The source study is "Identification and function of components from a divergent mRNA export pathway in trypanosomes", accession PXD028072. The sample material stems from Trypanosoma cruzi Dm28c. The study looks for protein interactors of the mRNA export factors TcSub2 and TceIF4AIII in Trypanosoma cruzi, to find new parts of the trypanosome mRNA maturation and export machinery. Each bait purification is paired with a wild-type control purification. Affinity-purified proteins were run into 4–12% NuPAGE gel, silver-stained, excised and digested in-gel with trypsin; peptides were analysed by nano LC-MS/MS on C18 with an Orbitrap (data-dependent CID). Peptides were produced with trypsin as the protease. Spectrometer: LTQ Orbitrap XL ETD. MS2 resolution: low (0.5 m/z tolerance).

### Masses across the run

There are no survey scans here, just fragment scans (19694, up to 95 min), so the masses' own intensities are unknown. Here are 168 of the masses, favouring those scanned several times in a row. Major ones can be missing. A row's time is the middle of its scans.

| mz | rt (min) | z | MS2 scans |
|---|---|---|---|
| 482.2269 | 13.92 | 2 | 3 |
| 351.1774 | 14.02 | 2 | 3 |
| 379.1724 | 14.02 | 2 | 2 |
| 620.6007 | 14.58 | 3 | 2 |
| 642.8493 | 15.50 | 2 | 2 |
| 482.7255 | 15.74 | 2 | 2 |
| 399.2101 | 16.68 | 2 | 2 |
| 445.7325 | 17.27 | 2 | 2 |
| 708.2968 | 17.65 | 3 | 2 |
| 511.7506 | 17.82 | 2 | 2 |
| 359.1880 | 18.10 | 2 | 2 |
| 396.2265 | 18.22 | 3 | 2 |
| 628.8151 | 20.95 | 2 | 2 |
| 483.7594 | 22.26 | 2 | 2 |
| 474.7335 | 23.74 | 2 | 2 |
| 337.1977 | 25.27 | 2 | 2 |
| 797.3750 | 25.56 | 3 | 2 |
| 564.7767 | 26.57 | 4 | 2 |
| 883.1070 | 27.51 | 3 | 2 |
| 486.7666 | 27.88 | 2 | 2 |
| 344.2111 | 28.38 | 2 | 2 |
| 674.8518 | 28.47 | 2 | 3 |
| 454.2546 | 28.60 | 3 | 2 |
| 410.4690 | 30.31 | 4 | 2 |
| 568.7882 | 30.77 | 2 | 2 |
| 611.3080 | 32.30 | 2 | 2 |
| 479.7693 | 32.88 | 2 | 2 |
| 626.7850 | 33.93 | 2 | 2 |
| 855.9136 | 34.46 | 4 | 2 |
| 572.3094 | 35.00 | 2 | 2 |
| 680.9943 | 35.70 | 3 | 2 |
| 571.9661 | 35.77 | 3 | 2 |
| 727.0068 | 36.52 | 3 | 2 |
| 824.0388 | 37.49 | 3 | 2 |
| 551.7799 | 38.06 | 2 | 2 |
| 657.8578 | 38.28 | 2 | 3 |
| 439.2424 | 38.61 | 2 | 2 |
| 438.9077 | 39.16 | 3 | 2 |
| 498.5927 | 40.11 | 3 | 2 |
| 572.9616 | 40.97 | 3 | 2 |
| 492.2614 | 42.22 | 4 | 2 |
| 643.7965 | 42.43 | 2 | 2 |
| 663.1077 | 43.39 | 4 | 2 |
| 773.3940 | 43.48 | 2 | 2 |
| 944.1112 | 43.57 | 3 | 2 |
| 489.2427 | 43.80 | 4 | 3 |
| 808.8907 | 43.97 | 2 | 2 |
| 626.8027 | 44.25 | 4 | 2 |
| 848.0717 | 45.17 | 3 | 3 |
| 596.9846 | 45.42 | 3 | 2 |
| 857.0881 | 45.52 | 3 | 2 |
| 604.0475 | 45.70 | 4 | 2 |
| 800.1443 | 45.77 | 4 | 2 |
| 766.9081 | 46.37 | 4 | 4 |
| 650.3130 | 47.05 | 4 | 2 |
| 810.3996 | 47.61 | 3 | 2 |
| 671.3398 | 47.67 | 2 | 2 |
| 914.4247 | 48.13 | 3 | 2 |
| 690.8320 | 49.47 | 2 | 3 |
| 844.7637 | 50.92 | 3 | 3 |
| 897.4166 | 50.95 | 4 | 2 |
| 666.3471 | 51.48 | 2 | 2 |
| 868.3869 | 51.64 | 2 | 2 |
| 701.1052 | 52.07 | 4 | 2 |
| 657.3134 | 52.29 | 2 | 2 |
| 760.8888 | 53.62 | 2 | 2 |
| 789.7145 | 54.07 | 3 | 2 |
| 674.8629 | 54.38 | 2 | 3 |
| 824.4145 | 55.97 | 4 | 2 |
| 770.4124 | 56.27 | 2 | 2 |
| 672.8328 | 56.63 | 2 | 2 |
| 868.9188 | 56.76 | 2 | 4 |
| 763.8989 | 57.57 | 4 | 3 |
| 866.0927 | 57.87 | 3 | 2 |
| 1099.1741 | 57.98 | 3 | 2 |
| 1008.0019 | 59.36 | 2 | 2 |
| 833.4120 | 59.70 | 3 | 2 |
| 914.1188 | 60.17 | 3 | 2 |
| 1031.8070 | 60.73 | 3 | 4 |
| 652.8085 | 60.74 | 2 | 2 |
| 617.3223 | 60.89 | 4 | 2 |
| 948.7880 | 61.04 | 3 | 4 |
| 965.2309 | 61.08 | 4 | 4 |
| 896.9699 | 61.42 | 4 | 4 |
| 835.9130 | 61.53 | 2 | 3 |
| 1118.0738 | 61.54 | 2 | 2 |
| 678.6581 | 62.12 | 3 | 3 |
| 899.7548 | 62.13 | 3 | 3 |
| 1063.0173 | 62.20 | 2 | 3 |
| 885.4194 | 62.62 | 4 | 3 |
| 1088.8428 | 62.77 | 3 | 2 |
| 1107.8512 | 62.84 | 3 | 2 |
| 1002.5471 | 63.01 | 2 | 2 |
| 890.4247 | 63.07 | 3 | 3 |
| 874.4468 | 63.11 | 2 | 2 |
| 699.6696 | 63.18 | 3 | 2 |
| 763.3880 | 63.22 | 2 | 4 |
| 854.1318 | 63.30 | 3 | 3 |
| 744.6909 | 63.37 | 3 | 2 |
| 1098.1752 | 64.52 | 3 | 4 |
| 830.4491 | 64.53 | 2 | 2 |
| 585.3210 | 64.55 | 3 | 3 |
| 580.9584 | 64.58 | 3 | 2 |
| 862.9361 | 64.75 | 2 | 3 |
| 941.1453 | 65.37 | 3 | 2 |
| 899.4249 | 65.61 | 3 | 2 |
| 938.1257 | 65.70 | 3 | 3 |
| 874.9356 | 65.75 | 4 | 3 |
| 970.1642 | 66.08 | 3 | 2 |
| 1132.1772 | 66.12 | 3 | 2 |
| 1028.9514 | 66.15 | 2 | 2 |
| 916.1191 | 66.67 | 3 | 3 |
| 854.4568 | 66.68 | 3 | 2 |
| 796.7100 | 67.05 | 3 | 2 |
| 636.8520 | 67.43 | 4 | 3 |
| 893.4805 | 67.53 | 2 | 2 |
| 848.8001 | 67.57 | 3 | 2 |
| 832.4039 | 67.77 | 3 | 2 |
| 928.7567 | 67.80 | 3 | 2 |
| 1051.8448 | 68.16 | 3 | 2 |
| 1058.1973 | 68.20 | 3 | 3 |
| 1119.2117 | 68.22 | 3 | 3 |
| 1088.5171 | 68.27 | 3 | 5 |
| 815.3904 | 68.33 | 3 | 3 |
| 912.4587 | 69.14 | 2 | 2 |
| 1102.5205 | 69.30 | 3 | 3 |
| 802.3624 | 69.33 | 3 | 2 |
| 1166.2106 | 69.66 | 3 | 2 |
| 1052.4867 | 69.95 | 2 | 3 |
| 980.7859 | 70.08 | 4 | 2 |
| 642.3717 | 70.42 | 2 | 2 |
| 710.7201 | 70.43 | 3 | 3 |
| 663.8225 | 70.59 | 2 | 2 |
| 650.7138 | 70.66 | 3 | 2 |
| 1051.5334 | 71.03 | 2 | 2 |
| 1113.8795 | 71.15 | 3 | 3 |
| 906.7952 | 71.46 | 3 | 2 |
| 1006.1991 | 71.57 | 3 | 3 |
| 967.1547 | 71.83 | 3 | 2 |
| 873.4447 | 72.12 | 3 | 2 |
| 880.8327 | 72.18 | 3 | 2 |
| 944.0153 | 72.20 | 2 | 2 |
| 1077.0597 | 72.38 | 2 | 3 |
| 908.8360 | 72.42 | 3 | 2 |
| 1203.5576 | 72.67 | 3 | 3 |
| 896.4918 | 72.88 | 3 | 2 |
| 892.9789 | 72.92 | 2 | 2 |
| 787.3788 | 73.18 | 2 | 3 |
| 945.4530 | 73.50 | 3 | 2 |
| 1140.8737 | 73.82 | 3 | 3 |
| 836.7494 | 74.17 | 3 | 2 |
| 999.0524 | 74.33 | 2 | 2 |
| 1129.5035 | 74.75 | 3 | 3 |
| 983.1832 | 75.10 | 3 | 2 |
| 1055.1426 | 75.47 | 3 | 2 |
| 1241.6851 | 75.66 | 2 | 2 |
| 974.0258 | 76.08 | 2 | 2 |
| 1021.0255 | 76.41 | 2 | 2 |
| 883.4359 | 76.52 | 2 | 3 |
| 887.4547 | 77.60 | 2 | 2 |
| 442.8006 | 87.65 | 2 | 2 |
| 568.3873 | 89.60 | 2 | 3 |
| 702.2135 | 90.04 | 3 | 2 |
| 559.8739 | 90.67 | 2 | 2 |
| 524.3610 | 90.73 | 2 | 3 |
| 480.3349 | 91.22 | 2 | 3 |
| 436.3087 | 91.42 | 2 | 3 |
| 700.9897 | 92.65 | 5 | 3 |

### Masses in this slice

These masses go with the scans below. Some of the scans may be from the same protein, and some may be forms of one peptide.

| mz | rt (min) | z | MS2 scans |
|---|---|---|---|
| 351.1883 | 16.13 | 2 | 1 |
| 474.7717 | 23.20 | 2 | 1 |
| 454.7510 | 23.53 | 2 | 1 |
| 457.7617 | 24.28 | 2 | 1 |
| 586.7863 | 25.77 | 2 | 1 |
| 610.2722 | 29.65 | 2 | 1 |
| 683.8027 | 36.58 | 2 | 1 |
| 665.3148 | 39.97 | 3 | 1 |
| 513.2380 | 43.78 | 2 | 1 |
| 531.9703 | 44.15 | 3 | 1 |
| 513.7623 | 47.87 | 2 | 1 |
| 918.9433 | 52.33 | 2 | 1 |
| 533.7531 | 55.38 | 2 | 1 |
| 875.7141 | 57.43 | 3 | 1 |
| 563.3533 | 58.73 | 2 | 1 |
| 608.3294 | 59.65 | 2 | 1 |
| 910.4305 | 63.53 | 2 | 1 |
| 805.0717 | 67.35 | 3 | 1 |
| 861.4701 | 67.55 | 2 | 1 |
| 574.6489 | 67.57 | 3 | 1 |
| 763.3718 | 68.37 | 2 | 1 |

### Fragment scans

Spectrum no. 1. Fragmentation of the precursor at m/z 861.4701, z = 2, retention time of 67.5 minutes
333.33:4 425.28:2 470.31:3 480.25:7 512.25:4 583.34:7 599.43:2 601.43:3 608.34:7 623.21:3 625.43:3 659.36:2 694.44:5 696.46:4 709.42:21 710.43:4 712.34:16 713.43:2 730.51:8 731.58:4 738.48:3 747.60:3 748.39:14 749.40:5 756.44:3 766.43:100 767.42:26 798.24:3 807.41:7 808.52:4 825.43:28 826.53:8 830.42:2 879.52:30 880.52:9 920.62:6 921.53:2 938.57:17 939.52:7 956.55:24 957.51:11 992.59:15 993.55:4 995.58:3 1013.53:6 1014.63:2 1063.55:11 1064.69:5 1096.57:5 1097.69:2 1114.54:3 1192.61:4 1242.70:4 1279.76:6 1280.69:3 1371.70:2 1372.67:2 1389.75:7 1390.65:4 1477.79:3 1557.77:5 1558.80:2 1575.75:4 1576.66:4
Interpreted peaks: y3 at 333.33; y4 at 480.25; y5 at 608.34; y6 at 709.42; y7 at 766.43; y8 at 879.52; y9 at 992.59; y10 at 1063.55; y11 at 1192.61; y12 at 1279.76; b6 at 659.36; b7 at 730.51; b9 at 956.55; b10 at 1013.53; b11 at 1114.54; b12 at 1242.70; b13 at 1389.75; b15 at 1575.75; y7-H2O at 748.39; b4-H2O at 425.28; b5-H2O at 512.25; b7-H2O at 712.34; b8-H2O at 825.43; b9-H2O at 938.57; b10-H2O at 995.58; b11-H2O at 1096.57; b13-H2O at 1371.70; b13-NH3 at 1372.67; b15-H2O at 1557.77; y6 M+1 at 710.43; b7-H2O M+1 at 713.43; b7 M+1 at 731.58; y7 M+1 at 767.42; b8-H2O M+1 at 826.53; y8 M+1 at 880.52; b9-H2O M+1 at 939.52; b9 M+1 at 957.51; y9 M+1 at 993.55; b10 M+1 at 1014.63; y10 M+1 at 1064.69; b11-H2O M+1 at 1097.69; y12 M+1 at 1280.69; b13 M+1 at 1390.65; b15 M+1 at 1576.66
Leading candidate: EISLSEALLGTQFSVK
Estimated confidence: 99%
From: Putative chaperone DNAJ protein (C4B63_2g795, A0A2V2W1B0)

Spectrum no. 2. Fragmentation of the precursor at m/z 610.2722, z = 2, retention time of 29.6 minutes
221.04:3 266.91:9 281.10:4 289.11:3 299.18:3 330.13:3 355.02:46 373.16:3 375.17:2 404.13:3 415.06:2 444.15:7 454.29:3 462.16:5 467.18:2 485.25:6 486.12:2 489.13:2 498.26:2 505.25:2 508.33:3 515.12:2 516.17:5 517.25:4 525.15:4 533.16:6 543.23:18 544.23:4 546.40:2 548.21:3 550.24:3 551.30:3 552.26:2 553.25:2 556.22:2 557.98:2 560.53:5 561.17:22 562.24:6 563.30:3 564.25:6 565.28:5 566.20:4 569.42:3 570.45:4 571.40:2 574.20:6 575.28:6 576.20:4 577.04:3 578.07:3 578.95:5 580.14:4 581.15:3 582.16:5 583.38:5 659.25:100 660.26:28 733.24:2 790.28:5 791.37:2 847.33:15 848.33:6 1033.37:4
Interpreted peaks: y3 at 289.11; y4 at 404.13; y7 at 659.25; y8 at 790.28; y9 at 847.33; y11 at 1033.37; b4 at 373.16; b6 at 561.17; b4-H2O at 355.02; b6-H2O at 543.23; a6 at 533.16; y7 M+1 at 660.26; y8 M+1 at 791.37; y9 M+1 at 848.33
Leading candidate: VSGEGMPSADGGR
Estimated confidence: 99%
From: Putative chaperone DNAJ protein (C4B63_2g795, A0A2V2W1B0)

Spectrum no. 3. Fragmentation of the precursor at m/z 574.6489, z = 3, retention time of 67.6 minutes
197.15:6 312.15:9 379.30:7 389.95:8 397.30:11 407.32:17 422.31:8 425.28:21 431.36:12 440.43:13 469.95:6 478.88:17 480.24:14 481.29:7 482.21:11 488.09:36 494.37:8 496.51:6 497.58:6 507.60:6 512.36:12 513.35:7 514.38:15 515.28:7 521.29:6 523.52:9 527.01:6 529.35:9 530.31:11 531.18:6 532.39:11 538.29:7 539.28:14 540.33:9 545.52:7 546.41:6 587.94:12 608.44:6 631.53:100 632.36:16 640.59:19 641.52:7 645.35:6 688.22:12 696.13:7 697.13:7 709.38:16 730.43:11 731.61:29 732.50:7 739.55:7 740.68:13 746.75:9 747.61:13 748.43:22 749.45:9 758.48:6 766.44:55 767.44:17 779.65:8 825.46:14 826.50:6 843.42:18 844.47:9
Same neutral mass as scan 1, in a different charge state and at about the same time. Shared peaks include that scan's b7, y4, y5, y6 and y7.
Interpreted peaks: y4 at 480.24; y5 at 608.44; y6 at 709.38; y7 at 766.44; y8++ at 440.43; y10++ at 532.39; y12++ at 640.59; y13++ at 697.13; y14++ at 740.68; b5 at 530.31; b7 at 730.43; b8 at 843.42; b8++ at 422.31; b9++ at 478.88; y7-H2O at 748.43; y8-H2O++ at 431.36; y11-H2O++ at 587.94; y12-H2O++ at 631.53; b3-H2O at 312.15; b4-H2O at 425.28; b5-H2O at 512.36; b8-H2O at 825.46; y7-H2O M+1 at 749.45; y7 M+1 at 767.44; b8-H2O M+1 at 826.50; b8 M+1 at 844.47
Leading candidate: EISLSEALLGTQFSVK
Estimated confidence: 99%
From: Putative chaperone DNAJ protein (C4B63_2g795, A0A2V2W1B0)

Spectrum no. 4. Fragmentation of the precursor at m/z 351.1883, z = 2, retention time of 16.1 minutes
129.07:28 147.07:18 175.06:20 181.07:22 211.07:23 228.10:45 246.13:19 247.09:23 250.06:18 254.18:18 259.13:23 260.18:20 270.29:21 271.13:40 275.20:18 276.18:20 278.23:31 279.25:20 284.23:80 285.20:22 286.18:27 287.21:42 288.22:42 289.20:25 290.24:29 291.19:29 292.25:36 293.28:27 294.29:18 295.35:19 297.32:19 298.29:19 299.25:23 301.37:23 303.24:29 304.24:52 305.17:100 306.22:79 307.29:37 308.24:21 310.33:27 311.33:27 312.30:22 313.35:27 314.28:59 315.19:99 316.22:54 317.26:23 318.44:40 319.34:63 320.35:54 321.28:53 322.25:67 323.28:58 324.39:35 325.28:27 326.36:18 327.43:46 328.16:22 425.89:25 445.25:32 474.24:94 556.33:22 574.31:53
Interpreted peaks: none
Leading candidate: none found

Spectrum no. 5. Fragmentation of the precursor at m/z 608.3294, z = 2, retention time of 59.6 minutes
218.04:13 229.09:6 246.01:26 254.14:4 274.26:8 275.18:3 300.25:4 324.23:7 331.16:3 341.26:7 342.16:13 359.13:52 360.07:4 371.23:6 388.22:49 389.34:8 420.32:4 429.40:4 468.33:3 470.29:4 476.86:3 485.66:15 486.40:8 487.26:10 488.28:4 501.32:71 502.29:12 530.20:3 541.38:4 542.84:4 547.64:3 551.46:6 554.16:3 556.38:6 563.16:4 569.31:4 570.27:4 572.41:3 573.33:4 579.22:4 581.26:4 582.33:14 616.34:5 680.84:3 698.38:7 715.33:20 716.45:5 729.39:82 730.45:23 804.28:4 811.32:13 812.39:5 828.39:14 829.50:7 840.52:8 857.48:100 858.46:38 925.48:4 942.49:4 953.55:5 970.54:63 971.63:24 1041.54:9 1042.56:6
Interpreted peaks: y2 at 274.26; y3 at 388.22; y4 at 501.32; y6 at 729.39; y7 at 857.48; y8 at 970.54; y8++ at 485.66; b2 at 246.01; b3 at 359.13; b4 at 487.26; b5 at 616.34; b6 at 715.33; b7 at 828.39; b8 at 942.49; b9 at 1041.54; y3-NH3 at 371.23; y5-H2O at 582.33; y7-NH3 at 840.52; y8-NH3 at 953.55; b2-NH3 at 229.09; b3-H2O at 341.26; b3-NH3 at 342.16; b4-NH3 at 470.29; b6-NH3 at 698.38; b7-NH3 at 811.32; b8-NH3 at 925.48; a2 at 218.04; a3 at 331.16; b3 M+1 at 360.07; y3 M+1 at 389.34; b4 M+1 at 488.28; y4 M+1 at 502.29; b6 M+1 at 716.45; y6 M+1 at 730.45; b7-NH3 M+1 at 812.39; b7 M+1 at 829.50; y7 M+1 at 858.46; y8 M+1 at 971.63; b9 M+1 at 1042.56
Leading candidate: NMLQEVLNVR
Estimated confidence: 99%
From: Leishmanolysin-like peptidase (C4B63_45g202, A0A2V2V9V8)

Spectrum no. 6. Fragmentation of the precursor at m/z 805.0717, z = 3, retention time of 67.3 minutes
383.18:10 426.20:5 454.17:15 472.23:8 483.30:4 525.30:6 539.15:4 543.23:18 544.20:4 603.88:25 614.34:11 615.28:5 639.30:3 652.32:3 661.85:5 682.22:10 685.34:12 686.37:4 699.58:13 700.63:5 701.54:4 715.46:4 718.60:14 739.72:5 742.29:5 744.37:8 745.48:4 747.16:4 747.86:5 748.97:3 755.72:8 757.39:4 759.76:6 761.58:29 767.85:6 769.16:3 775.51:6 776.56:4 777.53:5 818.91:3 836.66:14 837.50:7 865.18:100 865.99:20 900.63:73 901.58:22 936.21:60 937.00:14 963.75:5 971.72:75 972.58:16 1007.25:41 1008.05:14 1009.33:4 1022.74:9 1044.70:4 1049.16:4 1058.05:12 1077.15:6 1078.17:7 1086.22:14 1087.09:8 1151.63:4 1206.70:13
Interpreted peaks: y12++ at 744.37; y14++ at 836.66; y15++ at 865.18; y16++ at 900.63; y17++ at 936.21; y18++ at 971.72; y19++ at 1007.25; y21++ at 1086.22; b5 at 472.23; b6 at 543.23; b7 at 614.34; b8 at 685.34; b9 at 742.29; b4-H2O at 383.18; b5-H2O at 454.17; b6-H2O at 525.30; b6 M+1 at 544.20; b7 M+1 at 615.28; b8 M+1 at 686.37
Leading candidate: (ac)-AEGTAAAAGALSELFIDEDKVHR
Estimated confidence: 90%
From: Putative Paraflagellar Rod Proteome Component 9 (C4B63_17g253, A0A2V2VKS4)

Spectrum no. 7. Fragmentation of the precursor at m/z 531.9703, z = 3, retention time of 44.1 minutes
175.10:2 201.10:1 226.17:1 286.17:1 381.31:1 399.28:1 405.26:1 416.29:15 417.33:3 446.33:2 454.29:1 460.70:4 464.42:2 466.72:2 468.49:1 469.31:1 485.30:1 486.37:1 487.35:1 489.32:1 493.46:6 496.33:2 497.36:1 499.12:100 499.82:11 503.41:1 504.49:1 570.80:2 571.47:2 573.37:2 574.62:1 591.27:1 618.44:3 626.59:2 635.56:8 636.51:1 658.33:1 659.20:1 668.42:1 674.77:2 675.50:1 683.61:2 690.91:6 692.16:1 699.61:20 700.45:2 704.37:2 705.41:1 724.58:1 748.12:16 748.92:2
Interpreted peaks: y4 at 446.33; y11++ at 635.56; y12++ at 699.61; y13++ at 748.12; y13+++ at 499.12; b11++ at 618.44
Leading candidate: VPQENVLRPDSVLK
Estimated confidence: 98%
From: Putative chaperone DNAJ protein (C4B63_2g795, A0A2V2W1B0)

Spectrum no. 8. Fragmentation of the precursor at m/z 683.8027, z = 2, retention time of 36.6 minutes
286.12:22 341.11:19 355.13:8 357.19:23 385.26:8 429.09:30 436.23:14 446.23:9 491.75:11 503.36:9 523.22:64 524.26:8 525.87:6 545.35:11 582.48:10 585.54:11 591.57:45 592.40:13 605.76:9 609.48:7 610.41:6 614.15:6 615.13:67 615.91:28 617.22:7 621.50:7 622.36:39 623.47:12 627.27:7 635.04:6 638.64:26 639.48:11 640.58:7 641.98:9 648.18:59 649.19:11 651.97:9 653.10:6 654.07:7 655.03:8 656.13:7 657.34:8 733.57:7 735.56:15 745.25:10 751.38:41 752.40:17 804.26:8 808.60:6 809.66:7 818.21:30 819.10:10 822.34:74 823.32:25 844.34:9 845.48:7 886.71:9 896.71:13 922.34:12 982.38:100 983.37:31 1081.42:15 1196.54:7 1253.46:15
Interpreted peaks: y3 at 436.23; y4 at 523.22; y5 at 622.36; y6 at 751.38; y7 at 822.34; y8 at 982.38; y8++ at 491.75; y9 at 1081.42; y10 at 1196.54; y11 at 1253.46; y11++ at 627.27; b3 at 286.12; b4 at 385.26; b5 at 545.35; b7 at 745.25; b8 at 844.34; a4 at 357.19; y4 M+1 at 524.26; y5 M+1 at 623.47; y6 M+1 at 752.40; y7 M+1 at 823.32; b8 M+1 at 845.48; y8 M+1 at 983.37
Leading candidate: IGDVC(cam)AEVSC(cam)EK
Estimated confidence: 99%
From: Leishmanolysin-like peptidase (C4B63_45g202, A0A2V2V9V8)

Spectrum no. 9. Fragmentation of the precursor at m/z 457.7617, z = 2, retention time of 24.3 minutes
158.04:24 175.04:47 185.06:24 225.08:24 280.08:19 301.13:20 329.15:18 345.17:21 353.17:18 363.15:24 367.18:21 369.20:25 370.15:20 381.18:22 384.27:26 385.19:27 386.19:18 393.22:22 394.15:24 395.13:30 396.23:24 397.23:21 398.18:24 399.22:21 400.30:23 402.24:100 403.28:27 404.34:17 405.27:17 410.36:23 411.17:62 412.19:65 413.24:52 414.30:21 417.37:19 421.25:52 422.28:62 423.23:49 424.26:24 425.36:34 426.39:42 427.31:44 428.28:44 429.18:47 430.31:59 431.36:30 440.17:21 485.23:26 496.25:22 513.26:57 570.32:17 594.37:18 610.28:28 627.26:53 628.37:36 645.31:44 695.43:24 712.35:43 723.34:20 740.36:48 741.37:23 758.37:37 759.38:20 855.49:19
Interpreted peaks: y1 at 175.04; y3 at 345.17; y4 at 402.24; y6 at 645.31; y7 at 758.37; b3 at 384.27; b4 at 513.26; b5 at 570.32; b6 at 627.26; b7 at 740.36; y1-NH3 at 158.04; y4-NH3 at 385.19; b3-NH3 at 367.18; b4-NH3 at 496.25; b6-NH3 at 610.28; b7-NH3 at 723.34; y4 M+1 at 403.28; y7 M+1 at 759.38
Leading candidate: RLNEGGLR
Estimated confidence: 99%
From: Chromatin target of PRMT1 protein C-terminal domain-containing protein (C3747_113g95, A0A2V2WIQ6)

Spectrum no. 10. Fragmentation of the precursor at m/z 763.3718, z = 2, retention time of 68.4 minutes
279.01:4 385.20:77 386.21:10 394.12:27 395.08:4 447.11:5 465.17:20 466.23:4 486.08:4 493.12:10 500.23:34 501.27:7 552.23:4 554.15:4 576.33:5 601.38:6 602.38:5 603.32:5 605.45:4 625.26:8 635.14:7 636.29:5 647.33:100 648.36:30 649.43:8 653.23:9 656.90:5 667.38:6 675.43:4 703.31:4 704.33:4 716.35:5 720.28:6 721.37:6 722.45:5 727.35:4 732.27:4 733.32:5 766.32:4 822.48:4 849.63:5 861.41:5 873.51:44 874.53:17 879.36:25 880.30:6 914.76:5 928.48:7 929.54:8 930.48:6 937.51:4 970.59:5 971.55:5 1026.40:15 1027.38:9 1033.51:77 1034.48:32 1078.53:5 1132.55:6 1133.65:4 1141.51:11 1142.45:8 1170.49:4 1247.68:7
Interpreted peaks: y3 at 385.20; y4 at 500.23; y5 at 647.33; y7 at 873.51; y8 at 1033.51; y9 at 1132.55; y10 at 1247.68; b2 at 279.01; b3 at 394.12; b4 at 493.12; b5 at 653.23; b6 at 766.32; b7 at 879.36; b8 at 1026.40; b9 at 1141.51; b5-H2O at 635.14; b7-H2O at 861.41; a4 at 465.17; a5 at 625.26; y3 M+1 at 386.21; b3 M+1 at 395.08; y4 M+1 at 501.27; y5 M+1 at 648.36; y7 M+1 at 874.53; b7 M+1 at 880.30; b8 M+1 at 1027.38; y8 M+1 at 1034.48; y9 M+1 at 1133.65; b9 M+1 at 1142.45
Leading candidate: YDDVC(cam)IIFDPLR
Estimated confidence: 99%
From: Leishmanolysin-like peptidase (C4B63_45g202, A0A2V2V9V8)

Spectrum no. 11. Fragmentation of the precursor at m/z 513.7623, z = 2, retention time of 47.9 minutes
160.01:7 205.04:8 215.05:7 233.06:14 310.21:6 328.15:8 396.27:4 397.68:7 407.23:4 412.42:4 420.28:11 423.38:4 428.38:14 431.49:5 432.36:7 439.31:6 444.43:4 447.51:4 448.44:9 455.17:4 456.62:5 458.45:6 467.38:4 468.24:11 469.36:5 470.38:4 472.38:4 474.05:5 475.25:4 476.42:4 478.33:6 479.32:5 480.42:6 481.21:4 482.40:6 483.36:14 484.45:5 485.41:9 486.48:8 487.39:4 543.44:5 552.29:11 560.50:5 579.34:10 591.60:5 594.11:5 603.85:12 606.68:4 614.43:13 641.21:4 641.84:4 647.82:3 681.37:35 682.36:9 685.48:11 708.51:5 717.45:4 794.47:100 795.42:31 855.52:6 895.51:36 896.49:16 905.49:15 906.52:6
Interpreted peaks: y2 at 310.21; y3 at 423.38; y4 at 552.29; y5 at 681.37; y6 at 794.47; y6++ at 397.68; y7 at 895.51; y7++ at 448.44; b2 at 233.06; b4 at 475.25; b6 at 717.45; b2-H2O at 215.05; b3-H2O at 328.15; a2 at 205.04; y5 M+1 at 682.36; y6 M+1 at 795.42; y7 M+1 at 896.49
Leading candidate: MTLEEIYK
Estimated confidence: 99%
From: Putative chaperone DNAJ protein (C4B63_2g795, A0A2V2W1B0)

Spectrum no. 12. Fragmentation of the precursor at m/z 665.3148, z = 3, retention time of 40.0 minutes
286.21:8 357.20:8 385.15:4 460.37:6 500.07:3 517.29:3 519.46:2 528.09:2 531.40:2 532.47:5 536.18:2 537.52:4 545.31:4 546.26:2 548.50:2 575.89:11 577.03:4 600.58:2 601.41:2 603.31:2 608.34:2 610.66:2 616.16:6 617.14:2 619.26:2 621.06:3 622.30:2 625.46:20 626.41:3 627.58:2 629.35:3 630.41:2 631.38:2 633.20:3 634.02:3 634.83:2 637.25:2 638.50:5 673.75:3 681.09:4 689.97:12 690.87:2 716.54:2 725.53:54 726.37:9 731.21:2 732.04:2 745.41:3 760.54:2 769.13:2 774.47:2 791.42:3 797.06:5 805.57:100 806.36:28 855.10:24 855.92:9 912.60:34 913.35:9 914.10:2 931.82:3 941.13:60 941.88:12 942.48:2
Relative to scan 8, this peptide measures about 627.33 Da heavier. The peaks in common include that scan's b3, b5 and b7. Shifted by that mass, divided by the ion's charge: scan 8's y8++ to 805.57 (y14++ here), y11++ to 941.13 (y17++ here).
Interpreted peaks: y4 at 460.37; y7 at 774.47; y9++ at 532.47; y10++ at 575.89; y11++ at 625.46; y12++ at 689.97; y13++ at 725.53; y14++ at 805.57; y15++ at 855.10; y16++ at 912.60; y17++ at 941.13; b3 at 286.21; b5 at 545.31; b7 at 745.41; y6-NH3 at 629.35; a4 at 357.20
Leading candidate: IGDVC(cam)AEVSC(cam)EKGEVSVR
Estimated confidence: 99%
From: Leishmanolysin-like peptidase (C4B63_45g202, A0A2V2V9V8)

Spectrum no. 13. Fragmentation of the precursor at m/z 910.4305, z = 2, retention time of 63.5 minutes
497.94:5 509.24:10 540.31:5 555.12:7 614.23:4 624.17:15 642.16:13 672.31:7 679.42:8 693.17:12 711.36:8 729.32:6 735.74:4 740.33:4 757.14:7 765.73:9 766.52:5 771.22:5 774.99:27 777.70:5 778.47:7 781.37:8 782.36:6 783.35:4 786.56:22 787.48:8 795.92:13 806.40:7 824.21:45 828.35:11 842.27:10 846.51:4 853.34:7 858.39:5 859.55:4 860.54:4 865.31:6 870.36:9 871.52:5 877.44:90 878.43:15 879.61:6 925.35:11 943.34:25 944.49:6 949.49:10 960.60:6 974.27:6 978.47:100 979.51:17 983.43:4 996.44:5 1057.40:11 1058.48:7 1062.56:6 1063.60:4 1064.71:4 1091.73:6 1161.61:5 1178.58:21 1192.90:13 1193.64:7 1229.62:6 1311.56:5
Interpreted peaks: y5 at 509.24; y7 at 679.42; y9 at 877.44; y10 at 978.47; y12 at 1178.58; y16++ at 774.99; b5 at 555.12; b6 at 642.16; b7 at 729.32; b8 at 842.27; b9 at 943.34; b13 at 1311.56; y12-NH3 at 1161.61; b6-H2O at 624.17; b8-H2O at 824.21; b9-H2O at 925.35; a6 at 614.23; y9 M+1 at 878.43; b9 M+1 at 944.49; y10 M+1 at 979.51
Leading candidate: (pyro)-QC(cam)PEGSSITPTGLFTGGK
Estimated confidence: 99%
From: Leishmanolysin-like peptidase (C4B63_45g202, A0A2V2V9V8)

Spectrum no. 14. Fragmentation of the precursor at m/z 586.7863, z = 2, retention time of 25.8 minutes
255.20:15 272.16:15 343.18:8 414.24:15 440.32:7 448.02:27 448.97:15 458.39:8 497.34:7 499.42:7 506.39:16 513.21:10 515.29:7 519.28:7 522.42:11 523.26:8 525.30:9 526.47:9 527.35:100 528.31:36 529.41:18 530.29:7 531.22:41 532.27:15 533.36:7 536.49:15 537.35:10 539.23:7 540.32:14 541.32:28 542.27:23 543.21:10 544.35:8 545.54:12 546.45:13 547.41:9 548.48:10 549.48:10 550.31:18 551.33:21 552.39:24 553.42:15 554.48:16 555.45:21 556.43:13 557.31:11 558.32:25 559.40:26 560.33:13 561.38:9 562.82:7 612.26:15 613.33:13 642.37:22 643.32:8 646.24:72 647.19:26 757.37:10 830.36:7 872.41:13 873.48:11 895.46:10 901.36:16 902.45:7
Interpreted peaks: y2 at 272.16; y3 at 343.18; y4 at 414.24; y5 at 527.35; y6 at 642.37; y7 at 757.37; y8 at 872.41; b5 at 531.22; b6 at 646.24; b8 at 830.36; b9 at 901.36; b5-H2O at 513.21; y5 M+1 at 528.31; b5 M+1 at 532.27; y6 M+1 at 643.32; b6 M+1 at 647.19; b9 M+1 at 902.45
Leading candidate: SGRDDDIAAPR
Estimated confidence: 99%
From: Chromatin target of PRMT1 protein C-terminal domain-containing protein (C3747_113g95, A0A2V2WIQ6)

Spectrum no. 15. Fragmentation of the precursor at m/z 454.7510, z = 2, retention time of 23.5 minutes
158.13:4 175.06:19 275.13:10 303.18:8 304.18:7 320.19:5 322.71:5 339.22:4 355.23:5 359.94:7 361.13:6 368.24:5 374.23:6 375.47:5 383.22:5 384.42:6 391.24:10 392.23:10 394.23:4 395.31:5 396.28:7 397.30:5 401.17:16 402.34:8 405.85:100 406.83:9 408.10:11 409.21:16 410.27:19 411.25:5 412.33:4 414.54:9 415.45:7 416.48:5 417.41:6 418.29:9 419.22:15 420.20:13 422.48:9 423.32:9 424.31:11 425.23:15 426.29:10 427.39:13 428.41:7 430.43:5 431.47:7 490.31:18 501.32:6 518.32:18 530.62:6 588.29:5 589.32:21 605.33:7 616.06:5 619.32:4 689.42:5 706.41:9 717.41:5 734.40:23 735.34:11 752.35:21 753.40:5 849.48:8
Interpreted peaks: y1 at 175.06; y2 at 304.18; y4 at 490.31; y5 at 589.32; y6 at 752.35; b2 at 320.19; b3 at 419.22; b4 at 518.32; b5 at 605.33; b6 at 734.40; y1-NH3 at 158.13; y3-NH3 at 374.23; b2-NH3 at 303.18; b3-H2O at 401.17; b4-NH3 at 501.32; b5-NH3 at 588.29; b6-NH3 at 717.41; a6 at 706.41; a3 or y3 at 391.24; y6 M+1 at 753.40
Leading candidate: RYVVSER
Estimated confidence: 99%
From: Chromatin target of PRMT1 protein C-terminal domain-containing protein (C3747_113g95, A0A2V2WIQ6)

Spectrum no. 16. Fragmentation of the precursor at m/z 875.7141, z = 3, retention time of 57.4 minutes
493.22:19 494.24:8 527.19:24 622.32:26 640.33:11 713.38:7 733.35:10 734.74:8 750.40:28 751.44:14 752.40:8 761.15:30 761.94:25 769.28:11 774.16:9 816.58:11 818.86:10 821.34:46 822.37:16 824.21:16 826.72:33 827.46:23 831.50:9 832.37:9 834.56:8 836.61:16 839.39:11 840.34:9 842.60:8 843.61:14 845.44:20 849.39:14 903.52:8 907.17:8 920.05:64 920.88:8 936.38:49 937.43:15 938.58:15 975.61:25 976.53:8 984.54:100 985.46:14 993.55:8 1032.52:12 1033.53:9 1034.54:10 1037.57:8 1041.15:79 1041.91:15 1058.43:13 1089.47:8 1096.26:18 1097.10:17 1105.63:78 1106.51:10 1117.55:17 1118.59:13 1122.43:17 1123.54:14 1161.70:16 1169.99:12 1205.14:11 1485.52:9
Interpreted peaks: y5 at 493.22; y6 at 622.32; y7 at 750.40; y8 at 821.34; y9 at 936.38; y10 at 1122.43; y13++ at 761.15; y14++ at 826.72; y16++ at 920.05; y17++ at 984.54; y18++ at 1041.15; y19++ at 1105.63; y20++ at 1169.99; y21++ at 1205.14; b14++ at 845.44; b5-H2O at 527.19; b6-H2O at 640.33; b7-H2O at 769.28; b17-H2O++ at 993.55; y5 M+1 at 494.24; y7 M+1 at 751.44; y8 M+1 at 822.37; y9 M+1 at 937.43; y10 M+1 at 1123.54
Leading candidate: ESAQELEDAMRDQWDAQEGGGFR
Estimated confidence: 99%
From: Putative chaperone DNAJ protein (C4B63_2g795, A0A2V2W1B0)

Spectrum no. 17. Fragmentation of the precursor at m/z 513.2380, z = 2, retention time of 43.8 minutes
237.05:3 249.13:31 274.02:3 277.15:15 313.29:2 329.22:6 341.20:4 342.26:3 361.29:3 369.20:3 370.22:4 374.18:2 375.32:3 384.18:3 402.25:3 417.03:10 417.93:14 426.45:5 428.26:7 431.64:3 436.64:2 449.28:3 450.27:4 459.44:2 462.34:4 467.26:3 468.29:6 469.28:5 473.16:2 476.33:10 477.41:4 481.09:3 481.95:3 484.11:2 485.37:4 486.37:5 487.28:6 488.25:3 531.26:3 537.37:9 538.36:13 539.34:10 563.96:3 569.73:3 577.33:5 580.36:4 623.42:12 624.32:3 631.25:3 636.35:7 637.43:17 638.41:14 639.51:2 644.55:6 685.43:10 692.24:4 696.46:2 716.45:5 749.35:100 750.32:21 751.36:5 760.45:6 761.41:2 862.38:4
Interpreted peaks: y2 at 361.29; y3 at 462.34; y4 at 577.33; y5 at 692.24; y6 at 749.35; y7 at 862.38; b2 at 277.15; b4 at 449.28; a2 at 249.13; y6 M+1 at 750.32
Leading candidate: YLGDDTWR
Estimated confidence: 95%
From: Leishmanolysin-like peptidase (C4B63_45g202, A0A2V2V9V8)

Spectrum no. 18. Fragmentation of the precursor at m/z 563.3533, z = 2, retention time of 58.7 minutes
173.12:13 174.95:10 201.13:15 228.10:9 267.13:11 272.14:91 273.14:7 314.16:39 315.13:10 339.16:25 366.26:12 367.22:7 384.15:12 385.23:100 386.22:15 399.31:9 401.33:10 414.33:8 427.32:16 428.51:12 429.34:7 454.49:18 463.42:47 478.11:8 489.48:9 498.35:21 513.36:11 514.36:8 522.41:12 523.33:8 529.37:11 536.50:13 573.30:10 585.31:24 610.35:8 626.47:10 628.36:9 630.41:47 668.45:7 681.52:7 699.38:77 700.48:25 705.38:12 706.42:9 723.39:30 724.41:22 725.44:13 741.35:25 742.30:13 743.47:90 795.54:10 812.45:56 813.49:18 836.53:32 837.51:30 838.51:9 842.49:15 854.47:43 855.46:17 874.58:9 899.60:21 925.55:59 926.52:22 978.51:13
Interpreted peaks: y1 at 174.95; y2 at 272.14; y3 at 385.23; y4 at 498.35; y5 at 585.31; y6 at 699.38; y7 at 812.45; y8 at 925.55; y8++ at 463.42; b2 at 201.13; b3 at 314.16; b4 at 427.32; b6 at 628.36; b7 at 741.35; b8 at 854.47; y6-H2O at 681.52; b6-H2O at 610.35; b7-H2O at 723.39; b8-H2O at 836.53; a2 at 173.12; a4 at 399.31; a5 at 513.36; y3 M+1 at 386.22; y6 M+1 at 700.48; b7 M+1 at 742.30; y7 M+1 at 813.49; b8 M+1 at 855.46; y8 M+1 at 926.52
Leading candidate: SIILNSLLPR
Estimated confidence: 50%
Alternatives: SIIINSLLPR (prob. 50%)
The sequence fits with Ile and with Leu.
From: Leishmanolysin-like peptidase (C4B63_45g202, A0A2V2V9V8)

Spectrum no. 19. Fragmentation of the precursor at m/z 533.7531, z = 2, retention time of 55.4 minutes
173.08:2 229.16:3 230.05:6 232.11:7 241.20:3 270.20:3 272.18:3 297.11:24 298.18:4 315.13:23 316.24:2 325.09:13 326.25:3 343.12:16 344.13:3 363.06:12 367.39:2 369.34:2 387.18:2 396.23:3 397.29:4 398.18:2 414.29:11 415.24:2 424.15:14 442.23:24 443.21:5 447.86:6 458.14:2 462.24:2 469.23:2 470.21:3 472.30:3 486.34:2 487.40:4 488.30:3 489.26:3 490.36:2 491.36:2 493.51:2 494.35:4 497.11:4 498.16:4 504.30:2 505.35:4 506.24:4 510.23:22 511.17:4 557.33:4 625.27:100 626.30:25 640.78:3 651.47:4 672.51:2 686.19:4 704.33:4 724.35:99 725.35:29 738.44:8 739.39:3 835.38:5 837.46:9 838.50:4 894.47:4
Interpreted peaks: y2 at 232.11; y4 at 510.23; y5 at 625.27; y6 at 724.35; y7 at 837.46; y8 at 894.47; b2 at 173.08; b3 at 230.05; b4 at 343.12; b5 at 442.23; b6 at 557.33; b7 at 704.33; b8 at 835.38; b4-H2O at 325.09; b5-H2O at 424.15; a4 at 315.13; a5 at 414.29; y3 or y6++ at 363.06; b5 M+1 at 443.21; y4 M+1 at 511.17; y5 M+1 at 626.30; y6 M+1 at 725.35; y7 M+1 at 838.50
Leading candidate: GDGLVDFMGR
Estimated confidence: 99%
From: Leishmanolysin-like peptidase (C4B63_45g202, A0A2V2V9V8)

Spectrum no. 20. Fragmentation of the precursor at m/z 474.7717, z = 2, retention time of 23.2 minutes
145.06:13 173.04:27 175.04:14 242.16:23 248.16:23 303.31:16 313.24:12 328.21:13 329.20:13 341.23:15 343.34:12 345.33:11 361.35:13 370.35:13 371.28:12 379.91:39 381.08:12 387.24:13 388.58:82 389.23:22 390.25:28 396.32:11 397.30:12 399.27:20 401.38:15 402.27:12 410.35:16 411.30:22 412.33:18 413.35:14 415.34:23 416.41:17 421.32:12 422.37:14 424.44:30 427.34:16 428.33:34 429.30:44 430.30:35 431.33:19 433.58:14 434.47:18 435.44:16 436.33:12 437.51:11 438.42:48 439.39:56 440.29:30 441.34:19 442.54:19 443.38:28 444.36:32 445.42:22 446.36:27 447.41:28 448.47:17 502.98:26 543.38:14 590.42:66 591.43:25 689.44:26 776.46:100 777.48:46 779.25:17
Interpreted peaks: y5 at 590.42; y6 at 689.44; y7 at 776.46; y8++ at 424.44; b2 at 173.04; b5 at 446.36; y3-H2O at 370.35; b3-H2O at 242.16; b4-H2O at 341.23; b5-H2O at 428.33; a2 at 145.06; y3 or y7++ at 388.58; y5 M+1 at 591.43; y7 M+1 at 777.48
Leading candidate: TASVSDIKK
Estimated confidence: 99%
From: Putative chaperone DNAJ protein (C4B63_2g795, A0A2V2W1B0)

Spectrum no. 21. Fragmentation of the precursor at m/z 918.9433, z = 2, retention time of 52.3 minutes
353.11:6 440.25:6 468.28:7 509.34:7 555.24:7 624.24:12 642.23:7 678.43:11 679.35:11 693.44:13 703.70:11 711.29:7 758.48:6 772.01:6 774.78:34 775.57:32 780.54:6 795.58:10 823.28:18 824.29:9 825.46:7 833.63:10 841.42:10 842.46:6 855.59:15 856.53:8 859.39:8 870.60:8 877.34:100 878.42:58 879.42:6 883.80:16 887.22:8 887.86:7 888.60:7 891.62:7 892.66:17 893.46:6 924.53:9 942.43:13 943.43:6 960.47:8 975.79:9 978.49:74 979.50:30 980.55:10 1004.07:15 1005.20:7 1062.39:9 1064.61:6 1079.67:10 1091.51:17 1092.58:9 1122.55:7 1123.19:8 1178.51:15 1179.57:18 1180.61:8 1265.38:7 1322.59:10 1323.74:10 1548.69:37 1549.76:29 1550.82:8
Against scan 13, this peptide measures about 17.03 Da heavier. The peaks in common include that scan's y5, y7, y9, y10, y12 and y16++.
Interpreted peaks: y5 at 509.34; y7 at 679.35; y8 at 780.54; y9 at 877.34; y10 at 978.49; y11 at 1091.51; y12 at 1178.51; y14 at 1322.59; y16 at 1548.69; y16++ at 774.78; y13-H2O++ at 624.24; b5-NH3 at 555.24; b6-NH3 at 642.23; y9 M+1 at 878.42; y10 M+1 at 979.50; y11 M+1 at 1092.58; y14 M+1 at 1323.74; y16 M+1 at 1549.76
Leading candidate: QC(cam)PEGSSITPTGLFTGGK
Estimated confidence: 99%
From: Leishmanolysin-like peptidase (C4B63_45g202, A0A2V2V9V8)

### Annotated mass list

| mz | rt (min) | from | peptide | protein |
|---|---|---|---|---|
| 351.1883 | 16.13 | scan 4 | unknown | - |
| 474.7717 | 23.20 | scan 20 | TASVSDIKK | Putative chaperone DNAJ protein (A0A2V2W1B0) |
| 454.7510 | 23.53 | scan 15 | RYVVSER | Chromatin target of PRMT1 protein C-terminal domain-containing protein (A0A2V2WIQ6) |
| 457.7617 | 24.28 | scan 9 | RLNEGGLR | Chromatin target of PRMT1 protein C-terminal domain-containing protein (A0A2V2WIQ6) |
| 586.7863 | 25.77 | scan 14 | SGRDDDIAAPR | Chromatin target of PRMT1 protein C-terminal domain-containing protein (A0A2V2WIQ6) |
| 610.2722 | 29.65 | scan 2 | VSGEGMPSADGGR | Putative chaperone DNAJ protein (A0A2V2W1B0) |
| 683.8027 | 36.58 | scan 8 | IGDVC(cam)AEVSC(cam)EK | Leishmanolysin-like peptidase (A0A2V2V9V8) |
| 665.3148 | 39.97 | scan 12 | IGDVC(cam)AEVSC(cam)EKGEVSVR | Leishmanolysin-like peptidase (A0A2V2V9V8) |
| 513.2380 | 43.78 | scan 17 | YLGDDTWR | Leishmanolysin-like peptidase (A0A2V2V9V8) |
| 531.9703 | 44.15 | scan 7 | VPQENVLRPDSVLK | Putative chaperone DNAJ protein (A0A2V2W1B0) |
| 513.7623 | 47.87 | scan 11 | MTLEEIYK | Putative chaperone DNAJ protein (A0A2V2W1B0) |
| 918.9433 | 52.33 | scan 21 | QC(cam)PEGSSITPTGLFTGGK | Leishmanolysin-like peptidase (A0A2V2V9V8) |
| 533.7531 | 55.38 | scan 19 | GDGLVDFMGR | Leishmanolysin-like peptidase (A0A2V2V9V8) |
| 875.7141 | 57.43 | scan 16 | ESAQELEDAMRDQWDAQEGGGFR | Putative chaperone DNAJ protein (A0A2V2W1B0) |
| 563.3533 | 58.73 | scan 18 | SIILNSLLPR (I or L uncertain) | Leishmanolysin-like peptidase (A0A2V2V9V8) |
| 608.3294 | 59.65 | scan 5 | NMLQEVLNVR | Leishmanolysin-like peptidase (A0A2V2V9V8) |
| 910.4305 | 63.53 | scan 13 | (pyro)-QC(cam)PEGSSITPTGLFTGGK | Leishmanolysin-like peptidase (A0A2V2V9V8) |
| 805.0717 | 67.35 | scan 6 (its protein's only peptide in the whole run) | (ac)-AEGTAAAAGALSELFIDEDKVHR | Putative Paraflagellar Rod Proteome Component 9 (A0A2V2VKS4) (rests on one peptide) |
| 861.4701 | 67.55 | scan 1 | EISLSEALLGTQFSVK | Putative chaperone DNAJ protein (A0A2V2W1B0) |
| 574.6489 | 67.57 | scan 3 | EISLSEALLGTQFSVK | Putative chaperone DNAJ protein (A0A2V2W1B0) |
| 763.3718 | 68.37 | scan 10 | YDDVC(cam)IIFDPLR | Leishmanolysin-like peptidase (A0A2V2V9V8) |

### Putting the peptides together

- Scans 1, 2, 3, 7, 11, 16 and 20: 6 peptides of Putative chaperone DNAJ protein (C4B63_2g795, A0A2V2W1B0). These scans cover residues 46-54, 153-160, 304-319, 330-356 and 405-427 of its 448 residues.
- Scans 5, 8, 10, 12, 13, 17, 18, 19 and 21: 8 peptides of Leishmanolysin-like peptidase (C4B63_45g202, A0A2V2V9V8). These scans cover residues 49-58, 174-183, 382-435 and 441-452 of its 480 residues.
- Scans 9, 14 and 15: 3 peptides of Chromatin target of PRMT1 protein C-terminal domain-containing protein (C3747_113g95, A0A2V2WIQ6). These scans cover residues 34-51 and 113-120 of its 210 residues.